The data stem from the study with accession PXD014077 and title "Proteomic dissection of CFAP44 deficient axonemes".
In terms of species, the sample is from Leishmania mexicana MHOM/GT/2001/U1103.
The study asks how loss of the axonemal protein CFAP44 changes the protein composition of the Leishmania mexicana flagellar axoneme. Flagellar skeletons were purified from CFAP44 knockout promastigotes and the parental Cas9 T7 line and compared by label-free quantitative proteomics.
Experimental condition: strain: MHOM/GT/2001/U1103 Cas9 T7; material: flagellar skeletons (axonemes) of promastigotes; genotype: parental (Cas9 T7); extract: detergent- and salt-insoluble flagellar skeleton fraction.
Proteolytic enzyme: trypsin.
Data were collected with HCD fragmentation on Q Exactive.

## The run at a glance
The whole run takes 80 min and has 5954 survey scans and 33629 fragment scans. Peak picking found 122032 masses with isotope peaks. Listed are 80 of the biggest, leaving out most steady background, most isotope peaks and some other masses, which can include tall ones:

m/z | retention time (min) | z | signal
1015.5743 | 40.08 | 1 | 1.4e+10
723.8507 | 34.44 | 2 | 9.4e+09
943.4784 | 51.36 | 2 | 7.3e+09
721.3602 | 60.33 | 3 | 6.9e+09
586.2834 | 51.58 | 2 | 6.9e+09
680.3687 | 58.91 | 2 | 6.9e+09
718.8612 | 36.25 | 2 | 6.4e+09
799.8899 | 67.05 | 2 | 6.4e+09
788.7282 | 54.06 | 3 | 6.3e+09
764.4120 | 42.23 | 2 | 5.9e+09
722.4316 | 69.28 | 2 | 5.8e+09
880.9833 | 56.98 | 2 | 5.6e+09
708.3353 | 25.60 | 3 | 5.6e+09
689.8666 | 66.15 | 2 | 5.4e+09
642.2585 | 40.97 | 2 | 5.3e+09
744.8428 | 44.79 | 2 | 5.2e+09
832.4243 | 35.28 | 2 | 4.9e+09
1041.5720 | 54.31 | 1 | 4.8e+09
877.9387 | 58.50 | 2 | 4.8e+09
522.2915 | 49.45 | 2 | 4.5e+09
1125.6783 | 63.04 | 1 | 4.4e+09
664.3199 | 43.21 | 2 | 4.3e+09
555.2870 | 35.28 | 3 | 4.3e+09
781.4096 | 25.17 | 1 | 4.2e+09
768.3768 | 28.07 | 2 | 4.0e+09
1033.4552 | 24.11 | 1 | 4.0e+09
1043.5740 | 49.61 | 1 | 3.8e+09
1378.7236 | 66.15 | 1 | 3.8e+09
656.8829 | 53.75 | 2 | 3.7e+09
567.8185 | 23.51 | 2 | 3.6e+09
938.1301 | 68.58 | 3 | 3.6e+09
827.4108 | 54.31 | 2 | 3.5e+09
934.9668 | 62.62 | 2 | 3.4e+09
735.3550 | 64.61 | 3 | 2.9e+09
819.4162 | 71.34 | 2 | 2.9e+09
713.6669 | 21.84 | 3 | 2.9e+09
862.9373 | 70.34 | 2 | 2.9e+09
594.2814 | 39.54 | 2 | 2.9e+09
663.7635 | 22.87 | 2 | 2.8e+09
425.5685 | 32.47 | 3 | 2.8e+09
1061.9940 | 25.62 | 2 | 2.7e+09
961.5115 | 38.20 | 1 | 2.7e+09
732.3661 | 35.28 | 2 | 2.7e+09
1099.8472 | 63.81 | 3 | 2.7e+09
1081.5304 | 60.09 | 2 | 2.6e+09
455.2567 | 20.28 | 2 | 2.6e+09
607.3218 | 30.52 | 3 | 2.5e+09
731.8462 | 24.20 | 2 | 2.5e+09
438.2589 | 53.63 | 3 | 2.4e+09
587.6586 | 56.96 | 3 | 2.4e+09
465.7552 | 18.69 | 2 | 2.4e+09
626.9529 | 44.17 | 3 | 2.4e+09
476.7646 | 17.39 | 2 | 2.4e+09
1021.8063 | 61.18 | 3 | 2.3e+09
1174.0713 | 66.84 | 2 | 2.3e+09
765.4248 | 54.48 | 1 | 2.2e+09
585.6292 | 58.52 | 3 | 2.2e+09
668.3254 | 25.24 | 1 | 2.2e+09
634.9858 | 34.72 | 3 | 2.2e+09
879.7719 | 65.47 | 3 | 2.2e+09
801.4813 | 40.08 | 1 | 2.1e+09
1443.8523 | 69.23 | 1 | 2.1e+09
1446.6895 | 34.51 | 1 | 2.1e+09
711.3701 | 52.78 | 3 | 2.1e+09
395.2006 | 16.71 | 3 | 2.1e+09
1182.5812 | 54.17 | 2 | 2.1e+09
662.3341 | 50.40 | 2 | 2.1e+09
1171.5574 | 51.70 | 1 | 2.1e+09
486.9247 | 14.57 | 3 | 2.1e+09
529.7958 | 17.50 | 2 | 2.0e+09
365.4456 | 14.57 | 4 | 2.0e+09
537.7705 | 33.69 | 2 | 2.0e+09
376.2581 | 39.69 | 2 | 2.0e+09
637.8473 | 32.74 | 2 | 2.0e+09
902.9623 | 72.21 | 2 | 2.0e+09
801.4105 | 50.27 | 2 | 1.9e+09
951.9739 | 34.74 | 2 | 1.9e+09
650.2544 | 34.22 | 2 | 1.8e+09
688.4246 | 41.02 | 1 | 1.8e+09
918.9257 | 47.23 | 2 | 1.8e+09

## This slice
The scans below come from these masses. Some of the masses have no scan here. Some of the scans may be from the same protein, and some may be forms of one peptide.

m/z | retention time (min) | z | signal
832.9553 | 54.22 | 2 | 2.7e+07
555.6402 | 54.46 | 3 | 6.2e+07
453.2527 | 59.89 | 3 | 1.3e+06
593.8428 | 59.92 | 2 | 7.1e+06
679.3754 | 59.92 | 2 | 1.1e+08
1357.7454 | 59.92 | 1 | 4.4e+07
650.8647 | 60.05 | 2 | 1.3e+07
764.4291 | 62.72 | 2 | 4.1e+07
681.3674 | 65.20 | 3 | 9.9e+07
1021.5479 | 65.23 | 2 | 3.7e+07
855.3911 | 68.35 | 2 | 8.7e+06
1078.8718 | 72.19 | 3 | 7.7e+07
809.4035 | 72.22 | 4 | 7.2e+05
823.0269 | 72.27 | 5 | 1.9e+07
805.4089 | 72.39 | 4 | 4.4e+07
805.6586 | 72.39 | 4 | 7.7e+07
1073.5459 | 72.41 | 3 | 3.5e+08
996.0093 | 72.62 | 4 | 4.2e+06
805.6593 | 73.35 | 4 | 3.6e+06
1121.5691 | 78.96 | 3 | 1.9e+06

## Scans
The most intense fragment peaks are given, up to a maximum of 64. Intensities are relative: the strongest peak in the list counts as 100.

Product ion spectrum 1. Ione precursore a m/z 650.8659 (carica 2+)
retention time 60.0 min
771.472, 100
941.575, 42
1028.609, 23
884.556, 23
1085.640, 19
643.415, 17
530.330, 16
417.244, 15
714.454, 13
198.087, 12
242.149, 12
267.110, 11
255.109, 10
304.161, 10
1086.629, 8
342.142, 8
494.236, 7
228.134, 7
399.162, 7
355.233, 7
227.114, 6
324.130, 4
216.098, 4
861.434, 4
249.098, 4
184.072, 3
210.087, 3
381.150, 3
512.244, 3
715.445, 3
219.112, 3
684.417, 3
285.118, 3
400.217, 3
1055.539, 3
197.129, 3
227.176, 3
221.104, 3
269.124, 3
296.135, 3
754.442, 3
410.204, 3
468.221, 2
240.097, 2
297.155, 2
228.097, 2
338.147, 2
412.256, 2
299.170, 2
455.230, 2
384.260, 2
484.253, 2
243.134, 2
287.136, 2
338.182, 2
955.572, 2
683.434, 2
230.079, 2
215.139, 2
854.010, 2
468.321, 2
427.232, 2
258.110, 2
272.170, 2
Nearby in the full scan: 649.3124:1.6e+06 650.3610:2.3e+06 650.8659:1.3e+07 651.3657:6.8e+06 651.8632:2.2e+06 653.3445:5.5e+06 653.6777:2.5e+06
Marked peaks: 304.161 [y2+], 417.244 [y3+], 530.330 [y4+], 643.415 [y5+], 714.454 [y6+], 771.472 [y7+], 884.556 [y8+], 941.575 [y9+], 1028.609 [y10+], 1085.640 [y11+], 216.098 [b3+], 287.136 [y2-NH3+], 400.217 [y3-NH3+], 754.442 [y7-NH3+], 198.087 [b3-H2O+], 255.109 [b4-H2O+], 342.142 [b5-H2O+], 399.162 [b6-H2O+], 512.244 [b7-H2O+], 215.139 [internal LE-CO], 227.176 [internal LL], 228.134 [internal GLG], 242.149 [internal LGA], 243.134 [internal LE], 299.170 [internal GLGA], 355.233 [internal LGAL]
Ranked matches:
  GGTGSGLGALLLER, probability 99%

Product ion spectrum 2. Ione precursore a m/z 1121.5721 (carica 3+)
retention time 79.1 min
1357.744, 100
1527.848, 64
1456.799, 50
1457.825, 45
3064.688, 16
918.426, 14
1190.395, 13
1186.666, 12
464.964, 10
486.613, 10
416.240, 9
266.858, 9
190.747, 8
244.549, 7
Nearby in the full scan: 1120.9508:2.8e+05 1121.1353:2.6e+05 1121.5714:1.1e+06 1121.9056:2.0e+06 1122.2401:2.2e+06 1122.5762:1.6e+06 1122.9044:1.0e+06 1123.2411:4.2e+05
Marked peaks: 1186.666 [y12+], 1357.744 [y15+], 1456.799 [y16+], 1527.848 [y17+], 918.426 [b16++]
Ranked matches:
  KLADNC[Carbamidomethyl]TGLQGFM[Oxidation]VFHAVGGGTGSGLGALLLER, probability 60%

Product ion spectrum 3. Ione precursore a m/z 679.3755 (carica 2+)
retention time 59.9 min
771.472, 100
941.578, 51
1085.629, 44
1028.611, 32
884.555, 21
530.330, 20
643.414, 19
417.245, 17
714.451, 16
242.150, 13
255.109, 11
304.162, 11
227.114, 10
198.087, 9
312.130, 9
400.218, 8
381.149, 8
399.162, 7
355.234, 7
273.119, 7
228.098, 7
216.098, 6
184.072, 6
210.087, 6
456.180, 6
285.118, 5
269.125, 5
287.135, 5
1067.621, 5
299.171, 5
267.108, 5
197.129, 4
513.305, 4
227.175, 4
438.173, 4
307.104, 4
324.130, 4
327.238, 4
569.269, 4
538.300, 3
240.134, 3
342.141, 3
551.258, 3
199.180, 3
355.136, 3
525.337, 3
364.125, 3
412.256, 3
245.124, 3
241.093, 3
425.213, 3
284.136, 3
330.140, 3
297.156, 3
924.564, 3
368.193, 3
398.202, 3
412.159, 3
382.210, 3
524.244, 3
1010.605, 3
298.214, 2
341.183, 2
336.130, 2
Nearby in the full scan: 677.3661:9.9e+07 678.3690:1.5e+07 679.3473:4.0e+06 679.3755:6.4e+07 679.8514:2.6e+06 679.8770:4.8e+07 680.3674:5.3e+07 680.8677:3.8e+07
Compared with scan 1, the neutral mass is about 57.02 Da heavier. Shared peaks include scan 1's y4+, y5+, y6+, y7+, y8+, y9+, y10+ and y11+. Shifted by that mass: that scan's b3+ to 273.119 (b4+ here).
Marked peaks: 304.162 [y2+], 417.245 [y3+], 530.330 [y4+], 643.414 [y5+], 714.451 [y6+], 771.472 [y7+], 884.555 [y8+], 941.578 [y9+], 1028.611 [y10+], 1085.629 [y11+], 273.119 [b4+], 330.140 [b5+], 287.135 [y2-NH3+], 400.218 [y3-NH3+], 513.305 [y4-NH3+], 1010.605 [y10-H2O+], 1067.621 [y11-H2O+], 255.109 [b4-H2O+], 312.130 [b5-H2O+], 399.162 [b6-H2O+], 456.180 [b7-H2O+], 569.269 [b8-H2O+], 245.124 [a4+], 198.087 [internal GGT-H2O], 199.180 [internal LL-CO], 216.098 [internal GGT], 227.175 [internal LL], 242.150 [internal LGA], 298.214 [internal ALL], 299.171 [internal GLGA], 355.234 [internal LGAL]
Ranked matches:
  GGGTGSGLGALLLER, probability 99%

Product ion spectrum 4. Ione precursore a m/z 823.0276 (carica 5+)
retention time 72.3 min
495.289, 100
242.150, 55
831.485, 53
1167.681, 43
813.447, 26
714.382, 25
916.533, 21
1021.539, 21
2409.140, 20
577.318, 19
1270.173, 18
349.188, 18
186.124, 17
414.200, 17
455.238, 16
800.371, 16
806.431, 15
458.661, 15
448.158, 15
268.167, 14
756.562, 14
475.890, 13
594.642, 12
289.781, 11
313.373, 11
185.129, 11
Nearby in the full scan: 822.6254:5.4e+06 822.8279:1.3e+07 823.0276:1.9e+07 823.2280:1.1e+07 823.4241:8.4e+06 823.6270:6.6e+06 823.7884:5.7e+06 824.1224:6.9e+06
Marked peaks: 495.289 [y4+], 831.485 [y15++], 916.533 [y17++], 185.129 [b2+], 414.200 [b4+], 242.150 [internal LGA], 349.188 [internal YGK], 455.238 [internal VFHA]
Ranked matches:
  LADNC[Carbamidomethyl]TGLQGFMVFHAVGGGTGSGLGALLLERLSVDYGKK isolated at M+2, probability 60%

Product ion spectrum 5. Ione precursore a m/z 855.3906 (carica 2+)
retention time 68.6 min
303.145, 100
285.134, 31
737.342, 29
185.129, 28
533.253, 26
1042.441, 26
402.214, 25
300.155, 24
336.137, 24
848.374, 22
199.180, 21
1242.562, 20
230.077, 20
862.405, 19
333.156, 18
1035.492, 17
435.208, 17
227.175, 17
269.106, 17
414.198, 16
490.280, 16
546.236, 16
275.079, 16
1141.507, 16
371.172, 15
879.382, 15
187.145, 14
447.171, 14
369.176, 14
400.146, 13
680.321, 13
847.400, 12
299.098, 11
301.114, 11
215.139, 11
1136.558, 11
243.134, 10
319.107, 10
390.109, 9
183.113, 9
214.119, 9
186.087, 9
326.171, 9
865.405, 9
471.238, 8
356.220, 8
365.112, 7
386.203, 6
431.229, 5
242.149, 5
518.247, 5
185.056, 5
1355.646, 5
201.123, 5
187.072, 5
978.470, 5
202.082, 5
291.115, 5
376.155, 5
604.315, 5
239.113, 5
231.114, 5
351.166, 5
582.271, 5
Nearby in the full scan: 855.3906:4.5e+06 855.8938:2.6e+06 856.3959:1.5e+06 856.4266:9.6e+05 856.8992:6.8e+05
Marked peaks: 303.145 [y2+], 402.214 [y3+], 533.253 [y4+], 680.321 [y5+], 737.342 [y6+], 865.405 [y7+], 1136.558 [y10+], 185.129 [b2+], 300.155 [b3+], 414.198 [b4+], 285.134 [y2-H2O+], 848.374 [y7-NH3+], 386.203 [a4+], 301.114 [internal ADN], 319.107 [internal C[Carbamidomethyl]TG], 333.156 [internal QGF], 336.137 [internal GFM], 390.109 [internal DNC[Carbamidomethyl]], 435.208 [internal GFMV]
Ranked matches:
  LADNC[Carbamidomethyl]TGLQGFMVFH, probability 99%

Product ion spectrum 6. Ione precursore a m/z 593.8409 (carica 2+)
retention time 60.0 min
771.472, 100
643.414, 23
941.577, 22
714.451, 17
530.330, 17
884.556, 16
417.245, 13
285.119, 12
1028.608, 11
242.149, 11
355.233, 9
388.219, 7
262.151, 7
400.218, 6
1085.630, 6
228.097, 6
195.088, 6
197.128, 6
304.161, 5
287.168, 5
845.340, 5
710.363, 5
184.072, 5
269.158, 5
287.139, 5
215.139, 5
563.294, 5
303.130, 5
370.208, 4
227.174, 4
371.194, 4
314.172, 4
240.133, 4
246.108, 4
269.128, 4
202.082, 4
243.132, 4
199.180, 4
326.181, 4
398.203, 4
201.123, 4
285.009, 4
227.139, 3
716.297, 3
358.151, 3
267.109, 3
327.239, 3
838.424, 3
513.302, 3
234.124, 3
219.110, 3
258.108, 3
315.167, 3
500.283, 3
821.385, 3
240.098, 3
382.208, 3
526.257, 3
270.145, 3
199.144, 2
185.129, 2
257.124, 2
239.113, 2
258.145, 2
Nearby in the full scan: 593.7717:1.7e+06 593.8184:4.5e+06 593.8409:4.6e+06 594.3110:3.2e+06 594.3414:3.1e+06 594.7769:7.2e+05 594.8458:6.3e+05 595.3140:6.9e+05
Compared with scan 1, the neutral mass is about 114.05 Da lighter. Shared peaks include scan 1's y4+, y5+, y6+, y7+, y8+, y9+, y10+ and y11+.
Marked peaks: 304.161 [y2+], 417.245 [y3+], 530.330 [y4+], 643.414 [y5+], 714.451 [y6+], 771.472 [y7+], 884.556 [y8+], 941.577 [y9+], 1028.608 [y10+], 1085.630 [y11+], 246.108 [b3+], 303.130 [b4+], 400.218 [y3-NH3+], 513.302 [y4-NH3+], 228.097 [b3-H2O+], 285.119 [b4-H2O+], 398.203 [b5-H2O+], 526.257 [b7-H2O+], 184.072 [internal GSG-H2O], 185.129 [internal AL], 199.180 [internal LL-CO], 202.082 [internal GSG], 215.139 [internal LE-CO], 227.174 [internal LL], 240.133 [internal SGL-H2O], 242.149 [internal LGA], 243.132 [internal LE], 258.145 [internal SGL], 315.167 [internal GSGL], 355.233 [internal LGAL]
Ranked matches:
  TGSGLGALLLER, probability 99%

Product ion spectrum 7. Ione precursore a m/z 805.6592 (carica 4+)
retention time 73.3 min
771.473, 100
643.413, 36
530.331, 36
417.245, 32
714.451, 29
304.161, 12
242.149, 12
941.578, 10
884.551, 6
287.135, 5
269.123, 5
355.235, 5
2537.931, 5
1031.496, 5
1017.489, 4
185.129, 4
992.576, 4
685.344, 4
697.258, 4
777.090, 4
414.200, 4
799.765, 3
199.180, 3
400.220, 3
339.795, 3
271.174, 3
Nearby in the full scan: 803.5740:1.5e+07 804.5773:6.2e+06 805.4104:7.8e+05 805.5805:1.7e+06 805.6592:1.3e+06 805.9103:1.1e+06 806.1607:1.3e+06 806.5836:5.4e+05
Marked peaks: 304.161 [y2+], 417.245 [y3+], 530.331 [y4+], 643.413 [y5+], 714.451 [y6+], 771.473 [y7+], 884.551 [y8+], 941.578 [y9+], 185.129 [b2+], 414.200 [b4+], 287.135 [y2-NH3+], 400.220 [y3-NH3+], 242.149 [internal LQ], 355.235 [internal LGAL]
Ranked matches:
  LADNC[Carbamidomethyl]TGLQGFMVFHAVGGGTGSGLGALLLER isolated at M+1, probability 90%

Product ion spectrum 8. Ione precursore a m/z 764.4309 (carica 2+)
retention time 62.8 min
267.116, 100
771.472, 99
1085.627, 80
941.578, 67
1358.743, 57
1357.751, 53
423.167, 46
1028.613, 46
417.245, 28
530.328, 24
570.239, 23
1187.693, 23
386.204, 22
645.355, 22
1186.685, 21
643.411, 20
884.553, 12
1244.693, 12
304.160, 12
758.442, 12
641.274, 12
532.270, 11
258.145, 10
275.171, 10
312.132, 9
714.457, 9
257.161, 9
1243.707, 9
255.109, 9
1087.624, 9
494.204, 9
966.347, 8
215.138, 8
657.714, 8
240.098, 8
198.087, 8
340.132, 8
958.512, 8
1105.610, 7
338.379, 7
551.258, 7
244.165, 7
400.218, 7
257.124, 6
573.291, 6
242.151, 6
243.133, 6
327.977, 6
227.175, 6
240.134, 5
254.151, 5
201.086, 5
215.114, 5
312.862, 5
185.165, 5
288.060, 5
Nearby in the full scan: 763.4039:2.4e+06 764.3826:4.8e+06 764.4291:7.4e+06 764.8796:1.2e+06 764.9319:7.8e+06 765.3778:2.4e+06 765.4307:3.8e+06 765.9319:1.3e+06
Compared with scan 3, this peptide measures about 170.11 Da heavier. Shared peaks include scan 3's y4+, y5+, y6+, y7+, y8+, y9+, y10+ and y11+.
Marked peaks: 304.160 [y2+], 417.245 [y3+], 530.328 [y4+], 643.411 [y5+], 714.457 [y6+], 771.472 [y7+], 884.553 [y8+], 941.578 [y9+], 1028.613 [y10+], 1085.627 [y11+], 1186.685 [y12+], 1243.707 [y13+], 1357.751 [y15+], 400.218 [y3-NH3+], 215.138 [internal LE-CO], 227.175 [internal LL], 240.134 [internal SGL-H2O], 242.151 [internal LGA], 243.133 [internal LE], 258.145 [internal SGL], 1187.693 [y12+ iso1], 1358.743 [y15+ iso1]
Ranked matches:
  AVGGGTGSGLGALLLER, probability 99%

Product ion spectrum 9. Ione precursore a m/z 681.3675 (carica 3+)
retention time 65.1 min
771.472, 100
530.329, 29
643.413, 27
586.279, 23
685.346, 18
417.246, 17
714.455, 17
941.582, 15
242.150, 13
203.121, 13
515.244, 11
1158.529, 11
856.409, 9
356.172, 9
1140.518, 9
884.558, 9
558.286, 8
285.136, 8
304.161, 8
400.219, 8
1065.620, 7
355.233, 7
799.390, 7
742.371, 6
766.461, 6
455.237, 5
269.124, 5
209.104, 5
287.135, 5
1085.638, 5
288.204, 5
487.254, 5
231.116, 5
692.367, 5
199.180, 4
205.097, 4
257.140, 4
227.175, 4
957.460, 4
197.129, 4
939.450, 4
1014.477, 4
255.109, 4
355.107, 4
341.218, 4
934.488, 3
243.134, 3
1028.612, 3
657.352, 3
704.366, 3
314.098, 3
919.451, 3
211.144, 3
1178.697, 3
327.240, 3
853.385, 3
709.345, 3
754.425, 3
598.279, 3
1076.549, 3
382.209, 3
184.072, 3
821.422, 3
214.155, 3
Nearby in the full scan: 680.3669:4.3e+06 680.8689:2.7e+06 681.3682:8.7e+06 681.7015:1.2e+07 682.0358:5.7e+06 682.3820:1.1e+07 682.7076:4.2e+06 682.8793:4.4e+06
Compared with scan 8, the neutral mass is about 514.23 Da heavier. The peaks in common include that scan's y4+, y5+, y6+, y7+, y8+, y9+, y10+ and y11+.
Marked peaks: 304.161 [y2+], 417.246 [y3+], 530.329 [y4+], 643.413 [y5+], 714.455 [y6+], 771.472 [y7+], 884.558 [y8+], 941.582 [y9+], 1028.612 [y10+], 1085.638 [y11+], 231.116 [b2+], 515.244 [b4+], 586.279 [b5+], 685.346 [b6+], 742.371 [b7+], 799.390 [b8+], 856.409 [b9+], 957.460 [b10+], 1014.477 [b11+], 1158.529 [b13+], 934.488 [b20++], 287.135 [y2-NH3+], 400.219 [y3-NH3+], 939.450 [b10-H2O+], 1140.518 [b13-H2O+], 203.121 [a2+], 558.286 [a5+], 657.352 [a6+], 199.180 [internal LL-CO], 209.104 [internal HA], 227.175 [internal LL], 242.150 [internal LGA], 243.134 [internal LE], 257.140 [internal FH-CO], 285.136 [internal FH], 355.233 [internal LGAL], 356.172 [internal FHA], 455.237 [internal VFHA]
Ranked matches:
  MVFHAVGGGTGSGLGALLLER, probability 99%

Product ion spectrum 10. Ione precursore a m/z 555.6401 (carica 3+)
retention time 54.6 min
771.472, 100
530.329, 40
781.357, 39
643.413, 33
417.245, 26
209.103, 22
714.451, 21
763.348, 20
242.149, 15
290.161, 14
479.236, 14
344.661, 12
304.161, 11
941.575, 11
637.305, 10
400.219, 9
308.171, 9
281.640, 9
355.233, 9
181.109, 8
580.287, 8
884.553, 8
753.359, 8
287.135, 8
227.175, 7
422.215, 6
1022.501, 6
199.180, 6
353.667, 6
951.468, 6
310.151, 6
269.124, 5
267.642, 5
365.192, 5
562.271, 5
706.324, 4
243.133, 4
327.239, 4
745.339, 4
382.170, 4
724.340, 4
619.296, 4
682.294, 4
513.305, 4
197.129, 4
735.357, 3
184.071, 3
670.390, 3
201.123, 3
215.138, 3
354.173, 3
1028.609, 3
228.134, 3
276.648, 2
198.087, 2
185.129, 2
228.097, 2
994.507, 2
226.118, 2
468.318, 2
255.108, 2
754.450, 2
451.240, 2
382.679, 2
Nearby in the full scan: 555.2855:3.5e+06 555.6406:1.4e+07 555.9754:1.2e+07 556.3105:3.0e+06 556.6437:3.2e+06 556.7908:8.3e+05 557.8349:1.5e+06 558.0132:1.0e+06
Relative to scan 8, the neutral mass is about 137.05 Da heavier. Shared peaks include scan 8's y3+, y4+, y5+, y6+, y7+, y8+, y9+ and y10+.
Marked peaks: 304.161 [y2+], 417.245 [y3+], 530.329 [y4+], 643.413 [y5+], 714.451 [y6+], 771.472 [y7+], 884.553 [y8+], 941.575 [y9+], 1028.609 [y10+], 209.103 [b2+], 308.171 [b3+], 365.192 [b4+], 422.215 [b5+], 479.236 [b6+], 580.287 [b7+], 637.305 [b8+], 724.340 [b9+], 781.357 [b10+], 951.468 [b12+], 1022.501 [b13+], 287.135 [y2-NH3+], 400.219 [y3-NH3+], 513.305 [y4-NH3+], 754.450 [y7-NH3+], 290.161 [b3-H2O+], 562.271 [b7-H2O+], 281.640 [b7-H2O++], 619.296 [b8-H2O+], 310.151 [b8-H2O++], 706.324 [b9-H2O+], 353.667 [b9-H2O++], 763.348 [b10-H2O+], 181.109 [a2+], 451.240 [a6+], 753.359 [a10+], 994.507 [a13+], 185.129 [internal AL], 199.180 [internal LL-CO], 215.138 [internal LE-CO], 227.175 [internal LL], 228.134 [internal AVG], 242.149 [internal LGA], 243.133 [internal LE], 355.233 [internal LGAL]
Ranked matches:
  HAVGGGTGSGLGALLLER, probability 99%

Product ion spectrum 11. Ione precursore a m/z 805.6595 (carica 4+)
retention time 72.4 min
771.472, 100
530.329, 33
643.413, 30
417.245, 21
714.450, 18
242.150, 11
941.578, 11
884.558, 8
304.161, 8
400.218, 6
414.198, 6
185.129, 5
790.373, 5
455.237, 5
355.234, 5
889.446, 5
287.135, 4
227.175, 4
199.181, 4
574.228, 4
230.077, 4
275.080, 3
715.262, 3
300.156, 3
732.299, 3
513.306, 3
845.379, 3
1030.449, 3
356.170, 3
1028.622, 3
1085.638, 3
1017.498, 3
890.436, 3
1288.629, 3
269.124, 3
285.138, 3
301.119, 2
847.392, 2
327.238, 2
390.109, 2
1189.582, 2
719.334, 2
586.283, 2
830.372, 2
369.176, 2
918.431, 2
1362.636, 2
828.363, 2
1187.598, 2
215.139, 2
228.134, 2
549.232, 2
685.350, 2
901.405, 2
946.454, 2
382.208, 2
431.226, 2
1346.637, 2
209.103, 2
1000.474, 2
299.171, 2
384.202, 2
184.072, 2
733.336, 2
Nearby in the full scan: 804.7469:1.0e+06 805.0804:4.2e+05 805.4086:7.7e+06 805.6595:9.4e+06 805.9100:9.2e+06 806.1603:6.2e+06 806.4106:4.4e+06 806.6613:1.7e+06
Marked peaks: 304.161 [y2+], 417.245 [y3+], 530.329 [y4+], 643.413 [y5+], 714.450 [y6+], 771.472 [y7+], 884.558 [y8+], 941.578 [y9+], 1085.638 [y11+], 185.129 [b2+], 300.156 [b3+], 414.198 [b4+], 574.228 [b5+], 732.299 [b7+], 845.379 [b8+], 287.135 [y2-NH3+], 400.218 [y3-NH3+], 513.306 [y4-NH3+], 828.363 [b8-NH3+], 199.181 [internal LL-CO], 209.103 [internal HA], 227.175 [internal LL], 228.134 [internal AVG], 230.077 [internal DN], 242.150 [internal LQ], 275.080 [internal NC[Carbamidomethyl]], 299.171 [internal GLQ], 355.234 [internal LGAL], 356.170 [internal FHA], 384.202 [internal VFH], 390.109 [internal DNC[Carbamidomethyl]], 455.237 [internal VFHA]
Ranked matches:
  LADNC[Carbamidomethyl]TGLQGFMVFHAVGGGTGSGLGALLLER isolated at M+1, probability 98%

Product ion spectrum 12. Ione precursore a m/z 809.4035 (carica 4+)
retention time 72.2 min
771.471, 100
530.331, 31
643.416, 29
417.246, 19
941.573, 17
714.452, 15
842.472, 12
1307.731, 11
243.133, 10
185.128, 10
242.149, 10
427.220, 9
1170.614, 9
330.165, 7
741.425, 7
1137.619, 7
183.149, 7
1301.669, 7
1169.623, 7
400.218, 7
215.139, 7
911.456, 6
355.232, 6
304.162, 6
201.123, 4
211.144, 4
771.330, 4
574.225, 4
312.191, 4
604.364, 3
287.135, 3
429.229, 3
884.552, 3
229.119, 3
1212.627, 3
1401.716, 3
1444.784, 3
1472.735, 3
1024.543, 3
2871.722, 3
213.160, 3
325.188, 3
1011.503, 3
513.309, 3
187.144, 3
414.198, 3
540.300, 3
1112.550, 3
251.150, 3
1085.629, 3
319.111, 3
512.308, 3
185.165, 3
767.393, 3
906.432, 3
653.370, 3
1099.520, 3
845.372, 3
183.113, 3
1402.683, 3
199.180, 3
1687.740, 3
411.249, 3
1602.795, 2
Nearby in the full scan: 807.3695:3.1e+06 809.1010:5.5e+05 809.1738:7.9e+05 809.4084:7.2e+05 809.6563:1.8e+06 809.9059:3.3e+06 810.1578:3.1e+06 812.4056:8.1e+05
Against scan 9, the neutral mass is about 1192.50 Da heavier. The peaks in common include that scan's y3+, y4+, y5+, y6+, y7+, y8+, y9+ and y11+.
Marked peaks: 304.162 [y2+], 417.246 [y3+], 530.331 [y4+], 643.416 [y5+], 714.452 [y6+], 771.471 [y7+], 884.552 [y8+], 941.573 [y9+], 1085.629 [y11+], 185.128 [b2+], 414.198 [b4+], 574.225 [b5+], 845.372 [b8+], 287.135 [y2-NH3+], 400.218 [y3-NH3+], 513.309 [y4-NH3+], 1402.683 [y28-NH3++], 215.139 [internal LE-CO], 242.149 [internal LQ], 243.133 [internal LE], 355.232 [internal LGAL]
Ranked matches:
  LADNC[Carbamidomethyl]TGLQGFM[Oxidation]VFHAVGGGTGSGLGALLLER, probability 90%

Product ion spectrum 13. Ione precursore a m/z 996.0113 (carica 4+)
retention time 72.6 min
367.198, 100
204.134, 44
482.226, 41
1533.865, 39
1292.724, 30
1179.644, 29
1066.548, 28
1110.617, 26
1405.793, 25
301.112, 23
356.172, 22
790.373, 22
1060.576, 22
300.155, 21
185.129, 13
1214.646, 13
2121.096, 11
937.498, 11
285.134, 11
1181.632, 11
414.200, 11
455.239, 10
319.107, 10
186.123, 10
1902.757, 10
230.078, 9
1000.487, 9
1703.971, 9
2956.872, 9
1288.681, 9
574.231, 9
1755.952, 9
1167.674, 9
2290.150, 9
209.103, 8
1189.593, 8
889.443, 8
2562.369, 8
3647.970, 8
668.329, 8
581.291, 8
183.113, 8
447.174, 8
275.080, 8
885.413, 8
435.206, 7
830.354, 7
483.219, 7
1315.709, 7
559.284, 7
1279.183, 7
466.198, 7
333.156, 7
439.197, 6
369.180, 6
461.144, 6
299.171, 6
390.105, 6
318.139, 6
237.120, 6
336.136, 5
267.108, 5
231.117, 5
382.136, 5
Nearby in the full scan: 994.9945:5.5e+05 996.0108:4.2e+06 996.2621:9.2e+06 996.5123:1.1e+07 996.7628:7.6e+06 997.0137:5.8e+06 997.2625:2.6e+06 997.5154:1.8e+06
Against scan 5, this peptide measures about 2271.25 Da heavier. The peaks in common include that scan's b2+, b3+ and b4+.
Marked peaks: 204.134 [y2+], 367.198 [y3+], 482.226 [y4+], 581.291 [y5+], 668.329 [y6+], 937.498 [y8+], 1066.548 [y9+], 1179.644 [y10+], 1292.724 [y11+], 1405.793 [y12+], 1533.865 [y14+], 1703.971 [y16+], 1060.576 [y22++], 185.129 [b2+], 300.155 [b3+], 414.200 [b4+], 574.231 [b5+], 186.123 [y2-H2O+], 1279.183 [y26-NH3++], 209.103 [internal HA], 230.078 [internal DN], 231.117 [internal MV], 275.080 [internal NC[Carbamidomethyl]], 285.134 [internal FH], 299.171 [internal GLQ], 301.112 [internal ADN], 319.107 [internal C[Carbamidomethyl]TG], 333.156 [internal QGF], 336.136 [internal GFM], 356.172 [internal FHA], 390.105 [internal DNC[Carbamidomethyl]], 435.206 [internal GFMV], 455.239 [internal VFHA], 461.144 [internal ADNC[Carbamidomethyl]]
Ranked matches:
  LADNC[Carbamidomethyl]TGLQGFMVFHAVGGGTGSGLGALLLERLSVDYGK, probability 90%

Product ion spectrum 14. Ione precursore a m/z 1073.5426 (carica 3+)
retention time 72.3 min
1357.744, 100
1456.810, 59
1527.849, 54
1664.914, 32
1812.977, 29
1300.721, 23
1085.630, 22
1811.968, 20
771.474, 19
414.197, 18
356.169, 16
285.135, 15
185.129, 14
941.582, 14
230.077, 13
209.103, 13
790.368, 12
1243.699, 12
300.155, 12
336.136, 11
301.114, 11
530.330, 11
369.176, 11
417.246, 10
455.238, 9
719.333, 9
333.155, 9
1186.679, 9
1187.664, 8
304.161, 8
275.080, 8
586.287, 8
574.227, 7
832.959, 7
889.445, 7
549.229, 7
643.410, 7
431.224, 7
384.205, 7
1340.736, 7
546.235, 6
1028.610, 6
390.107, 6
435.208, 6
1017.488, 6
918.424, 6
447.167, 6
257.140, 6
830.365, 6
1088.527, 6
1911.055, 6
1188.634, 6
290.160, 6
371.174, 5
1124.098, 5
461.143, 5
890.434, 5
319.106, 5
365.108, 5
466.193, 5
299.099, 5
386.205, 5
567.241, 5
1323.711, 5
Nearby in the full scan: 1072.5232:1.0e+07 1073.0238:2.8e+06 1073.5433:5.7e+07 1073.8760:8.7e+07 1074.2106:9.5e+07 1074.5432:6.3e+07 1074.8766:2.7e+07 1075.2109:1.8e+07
Relative to scan 12, the neutral mass is about 15.98 Da lighter. Shared peaks include that scan's b5+, y2+, y3+, y4+, y5+, y7+, y9+ and y11+.
Marked peaks: 304.161 [y2+], 417.246 [y3+], 530.330 [y4+], 643.410 [y5+], 771.474 [y7+], 941.582 [y9+], 1028.610 [y10+], 1085.630 [y11+], 1186.679 [y12+], 1243.699 [y13+], 1300.721 [y14+], 1357.744 [y15+], 1456.810 [y16+], 1527.849 [y17+], 1664.914 [y18+], 832.959 [y18++], 1811.968 [y19+], 1911.055 [y20+], 185.129 [b2+], 300.155 [b3+], 414.197 [b4+], 574.227 [b5+], 386.205 [a4+], 546.235 [a5+], 209.103 [internal HA], 230.077 [internal DN], 257.140 [internal FH-CO], 275.080 [internal NC[Carbamidomethyl]], 285.135 [internal FH], 301.114 [internal ADN], 319.106 [internal C[Carbamidomethyl]TG], 333.155 [internal QGF], 336.136 [internal GFM], 356.169 [internal FHA], 384.205 [internal VFH], 390.107 [internal DNC[Carbamidomethyl]], 435.208 [internal GFMV], 455.238 [internal VFHA], 461.143 [internal ADNC[Carbamidomethyl]], 1812.977 [y19+ iso1]
Ranked matches:
  LADNC[Carbamidomethyl]TGLQGFMVFHAVGGGTGSGLGALLLER, probability 99%

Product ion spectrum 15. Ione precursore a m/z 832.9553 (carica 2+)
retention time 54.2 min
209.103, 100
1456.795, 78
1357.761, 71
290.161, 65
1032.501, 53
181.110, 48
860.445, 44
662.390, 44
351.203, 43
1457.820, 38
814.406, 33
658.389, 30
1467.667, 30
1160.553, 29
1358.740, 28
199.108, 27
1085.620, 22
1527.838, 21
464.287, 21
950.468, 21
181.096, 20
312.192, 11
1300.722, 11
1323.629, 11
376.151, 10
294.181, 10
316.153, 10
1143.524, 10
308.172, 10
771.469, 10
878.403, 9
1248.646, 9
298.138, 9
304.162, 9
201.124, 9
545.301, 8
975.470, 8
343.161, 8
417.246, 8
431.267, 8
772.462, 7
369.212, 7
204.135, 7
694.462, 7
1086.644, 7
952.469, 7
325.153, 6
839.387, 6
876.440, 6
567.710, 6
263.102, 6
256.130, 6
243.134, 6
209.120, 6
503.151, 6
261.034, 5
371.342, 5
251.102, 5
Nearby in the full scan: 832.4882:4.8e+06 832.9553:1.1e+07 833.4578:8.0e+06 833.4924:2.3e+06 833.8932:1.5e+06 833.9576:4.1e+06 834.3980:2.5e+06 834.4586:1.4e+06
Same neutral mass as scan 10, at another charge and at about the same time. Shared peaks include scan 10's b2+, b3+, y2+, y3+ and y7+.
Marked peaks: 304.162 [y2+], 417.246 [y3+], 771.469 [y7+], 1085.620 [y11+], 1300.722 [y14+], 1357.761 [y15+], 1456.795 [y16+], 1527.838 [y17+], 209.103 [b2+], 308.172 [b3+], 1248.646 [b15+], 290.161 [b3-H2O+], 876.440 [b11-H2O+], 181.110 [a2+], 243.134 [internal LE]
Ranked matches:
  HAVGGGTGSGLGALLLER, probability 90%

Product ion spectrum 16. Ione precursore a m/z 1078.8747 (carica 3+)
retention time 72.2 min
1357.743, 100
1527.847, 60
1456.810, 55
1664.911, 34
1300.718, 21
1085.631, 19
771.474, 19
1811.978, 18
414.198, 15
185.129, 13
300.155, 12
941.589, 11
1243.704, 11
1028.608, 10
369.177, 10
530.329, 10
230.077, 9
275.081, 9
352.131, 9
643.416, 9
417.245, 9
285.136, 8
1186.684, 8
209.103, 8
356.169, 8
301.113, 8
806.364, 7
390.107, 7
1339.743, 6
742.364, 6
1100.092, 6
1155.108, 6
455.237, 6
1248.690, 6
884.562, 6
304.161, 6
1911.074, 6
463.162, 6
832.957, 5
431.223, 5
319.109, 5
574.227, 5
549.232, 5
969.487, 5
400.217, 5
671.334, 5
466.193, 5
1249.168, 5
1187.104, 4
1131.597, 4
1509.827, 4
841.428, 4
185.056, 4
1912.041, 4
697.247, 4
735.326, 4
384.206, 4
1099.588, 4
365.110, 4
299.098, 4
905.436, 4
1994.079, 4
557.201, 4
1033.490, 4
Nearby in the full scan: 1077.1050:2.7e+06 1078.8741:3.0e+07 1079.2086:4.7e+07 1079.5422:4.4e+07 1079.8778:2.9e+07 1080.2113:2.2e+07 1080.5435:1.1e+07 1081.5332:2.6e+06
The same neutral mass as scan 12, in a different charge state and at about the same time. The peaks in common include scan 12's y2+, y3+, y4+, y5+, y7+, y8+, y9+ and y11+.
Marked peaks: 304.161 [y2+], 417.245 [y3+], 530.329 [y4+], 643.416 [y5+], 771.474 [y7+], 884.562 [y8+], 941.589 [y9+], 1028.608 [y10+], 1085.631 [y11+], 1186.684 [y12+], 1243.704 [y13+], 1300.718 [y14+], 1357.743 [y15+], 1456.810 [y16+], 1527.847 [y17+], 1664.911 [y18+], 832.957 [y18++], 1811.978 [y19+], 1131.597 [y23++], 185.129 [b2+], 300.155 [b3+], 414.198 [b4+], 574.227 [b5+], 400.217 [y3-NH3+], 1339.743 [y15-H2O+], 1509.827 [y17-H2O+], 1994.079 [y21-CH4SO+], 1099.588 [y23-CH4SO++], 1187.104 [y24-NH3++], 557.201 [b5-NH3+], 209.103 [internal HA], 230.077 [internal DN], 275.081 [internal NC[Carbamidomethyl]], 285.136 [internal FH], 301.113 [internal ADN], 319.109 [internal C[Carbamidomethyl]TG], 352.131 [internal GFM[Oxidation]], 356.169 [internal FHA], 384.206 [internal VFH], 390.107 [internal DNC[Carbamidomethyl]], 455.237 [internal VFHA], 1100.092 [y23-CH4SO++ iso1]
Ranked matches:
  LADNC[Carbamidomethyl]TGLQGFM[Oxidation]VFHAVGGGTGSGLGALLLER, probability 99%

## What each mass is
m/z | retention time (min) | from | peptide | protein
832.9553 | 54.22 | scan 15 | HAVGGGTGSGLGALLLER | Tubulin alpha chain (E9AP62)
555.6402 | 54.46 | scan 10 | HAVGGGTGSGLGALLLER | Tubulin alpha chain (E9AP62)
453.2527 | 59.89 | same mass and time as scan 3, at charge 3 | GGGTGSGLGALLLER | Tubulin alpha chain (E9AP62)
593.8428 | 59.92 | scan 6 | TGSGLGALLLER | Tubulin alpha chain (E9AP62)
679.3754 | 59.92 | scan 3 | GGGTGSGLGALLLER | Tubulin alpha chain (E9AP62)
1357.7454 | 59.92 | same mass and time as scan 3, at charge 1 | GGGTGSGLGALLLER | Tubulin alpha chain (E9AP62)
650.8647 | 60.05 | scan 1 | GGTGSGLGALLLER | Tubulin alpha chain (E9AP62)
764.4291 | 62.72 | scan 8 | AVGGGTGSGLGALLLER | Tubulin alpha chain (E9AP62)
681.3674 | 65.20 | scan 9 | MVFHAVGGGTGSGLGALLLER | Tubulin alpha chain (E9AP62)
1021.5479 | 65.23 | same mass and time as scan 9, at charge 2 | MVFHAVGGGTGSGLGALLLER | Tubulin alpha chain (E9AP62)
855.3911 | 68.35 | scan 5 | LADNC[Carbamidomethyl]TGLQGFMVFH | Tubulin alpha chain (E9AP62)
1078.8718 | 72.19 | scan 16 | LADNC[Carbamidomethyl]TGLQGFM[Oxidation]VFHAVGGGTGSGLGALLLER | Tubulin alpha chain (E9AP62)
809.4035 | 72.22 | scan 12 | LADNC[Carbamidomethyl]TGLQGFM[Oxidation]VFHAVGGGTGSGLGALLLER | Tubulin alpha chain (E9AP62)
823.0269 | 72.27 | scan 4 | LADNC[Carbamidomethyl]TGLQGFMVFHAVGGGTGSGLGALLLERLSVDYGKK isolated at M+2 (uncertain) | Tubulin alpha chain (E9AP62), if the peptide is right
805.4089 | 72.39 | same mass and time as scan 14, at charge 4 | LADNC[Carbamidomethyl]TGLQGFMVFHAVGGGTGSGLGALLLER | Tubulin alpha chain (E9AP62)
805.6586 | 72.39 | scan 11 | LADNC[Carbamidomethyl]TGLQGFMVFHAVGGGTGSGLGALLLER isolated at M+1 | Tubulin alpha chain (E9AP62)
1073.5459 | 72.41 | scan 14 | LADNC[Carbamidomethyl]TGLQGFMVFHAVGGGTGSGLGALLLER | Tubulin alpha chain (E9AP62)
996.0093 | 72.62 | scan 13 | LADNC[Carbamidomethyl]TGLQGFMVFHAVGGGTGSGLGALLLERLSVDYGK | Tubulin alpha chain (E9AP62)
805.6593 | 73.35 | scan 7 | LADNC[Carbamidomethyl]TGLQGFMVFHAVGGGTGSGLGALLLER isolated at M+1 | Tubulin alpha chain (E9AP62)
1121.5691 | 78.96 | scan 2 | KLADNC[Carbamidomethyl]TGLQGFM[Oxidation]VFHAVGGGTGSGLGALLLER (uncertain) | Tubulin alpha chain (E9AP62), if the peptide is right

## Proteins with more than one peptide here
- Scans 1, 3, 5, 6, 7, 8, 9, 10, 11, 12, 13, 14, 15 and 16: 9 peptides of Tubulin alpha chain (LMXM_13_0280, E9AP62). These scans cover residues 222-260 of its 548 residues. Scans 2 and 4 may belong here too.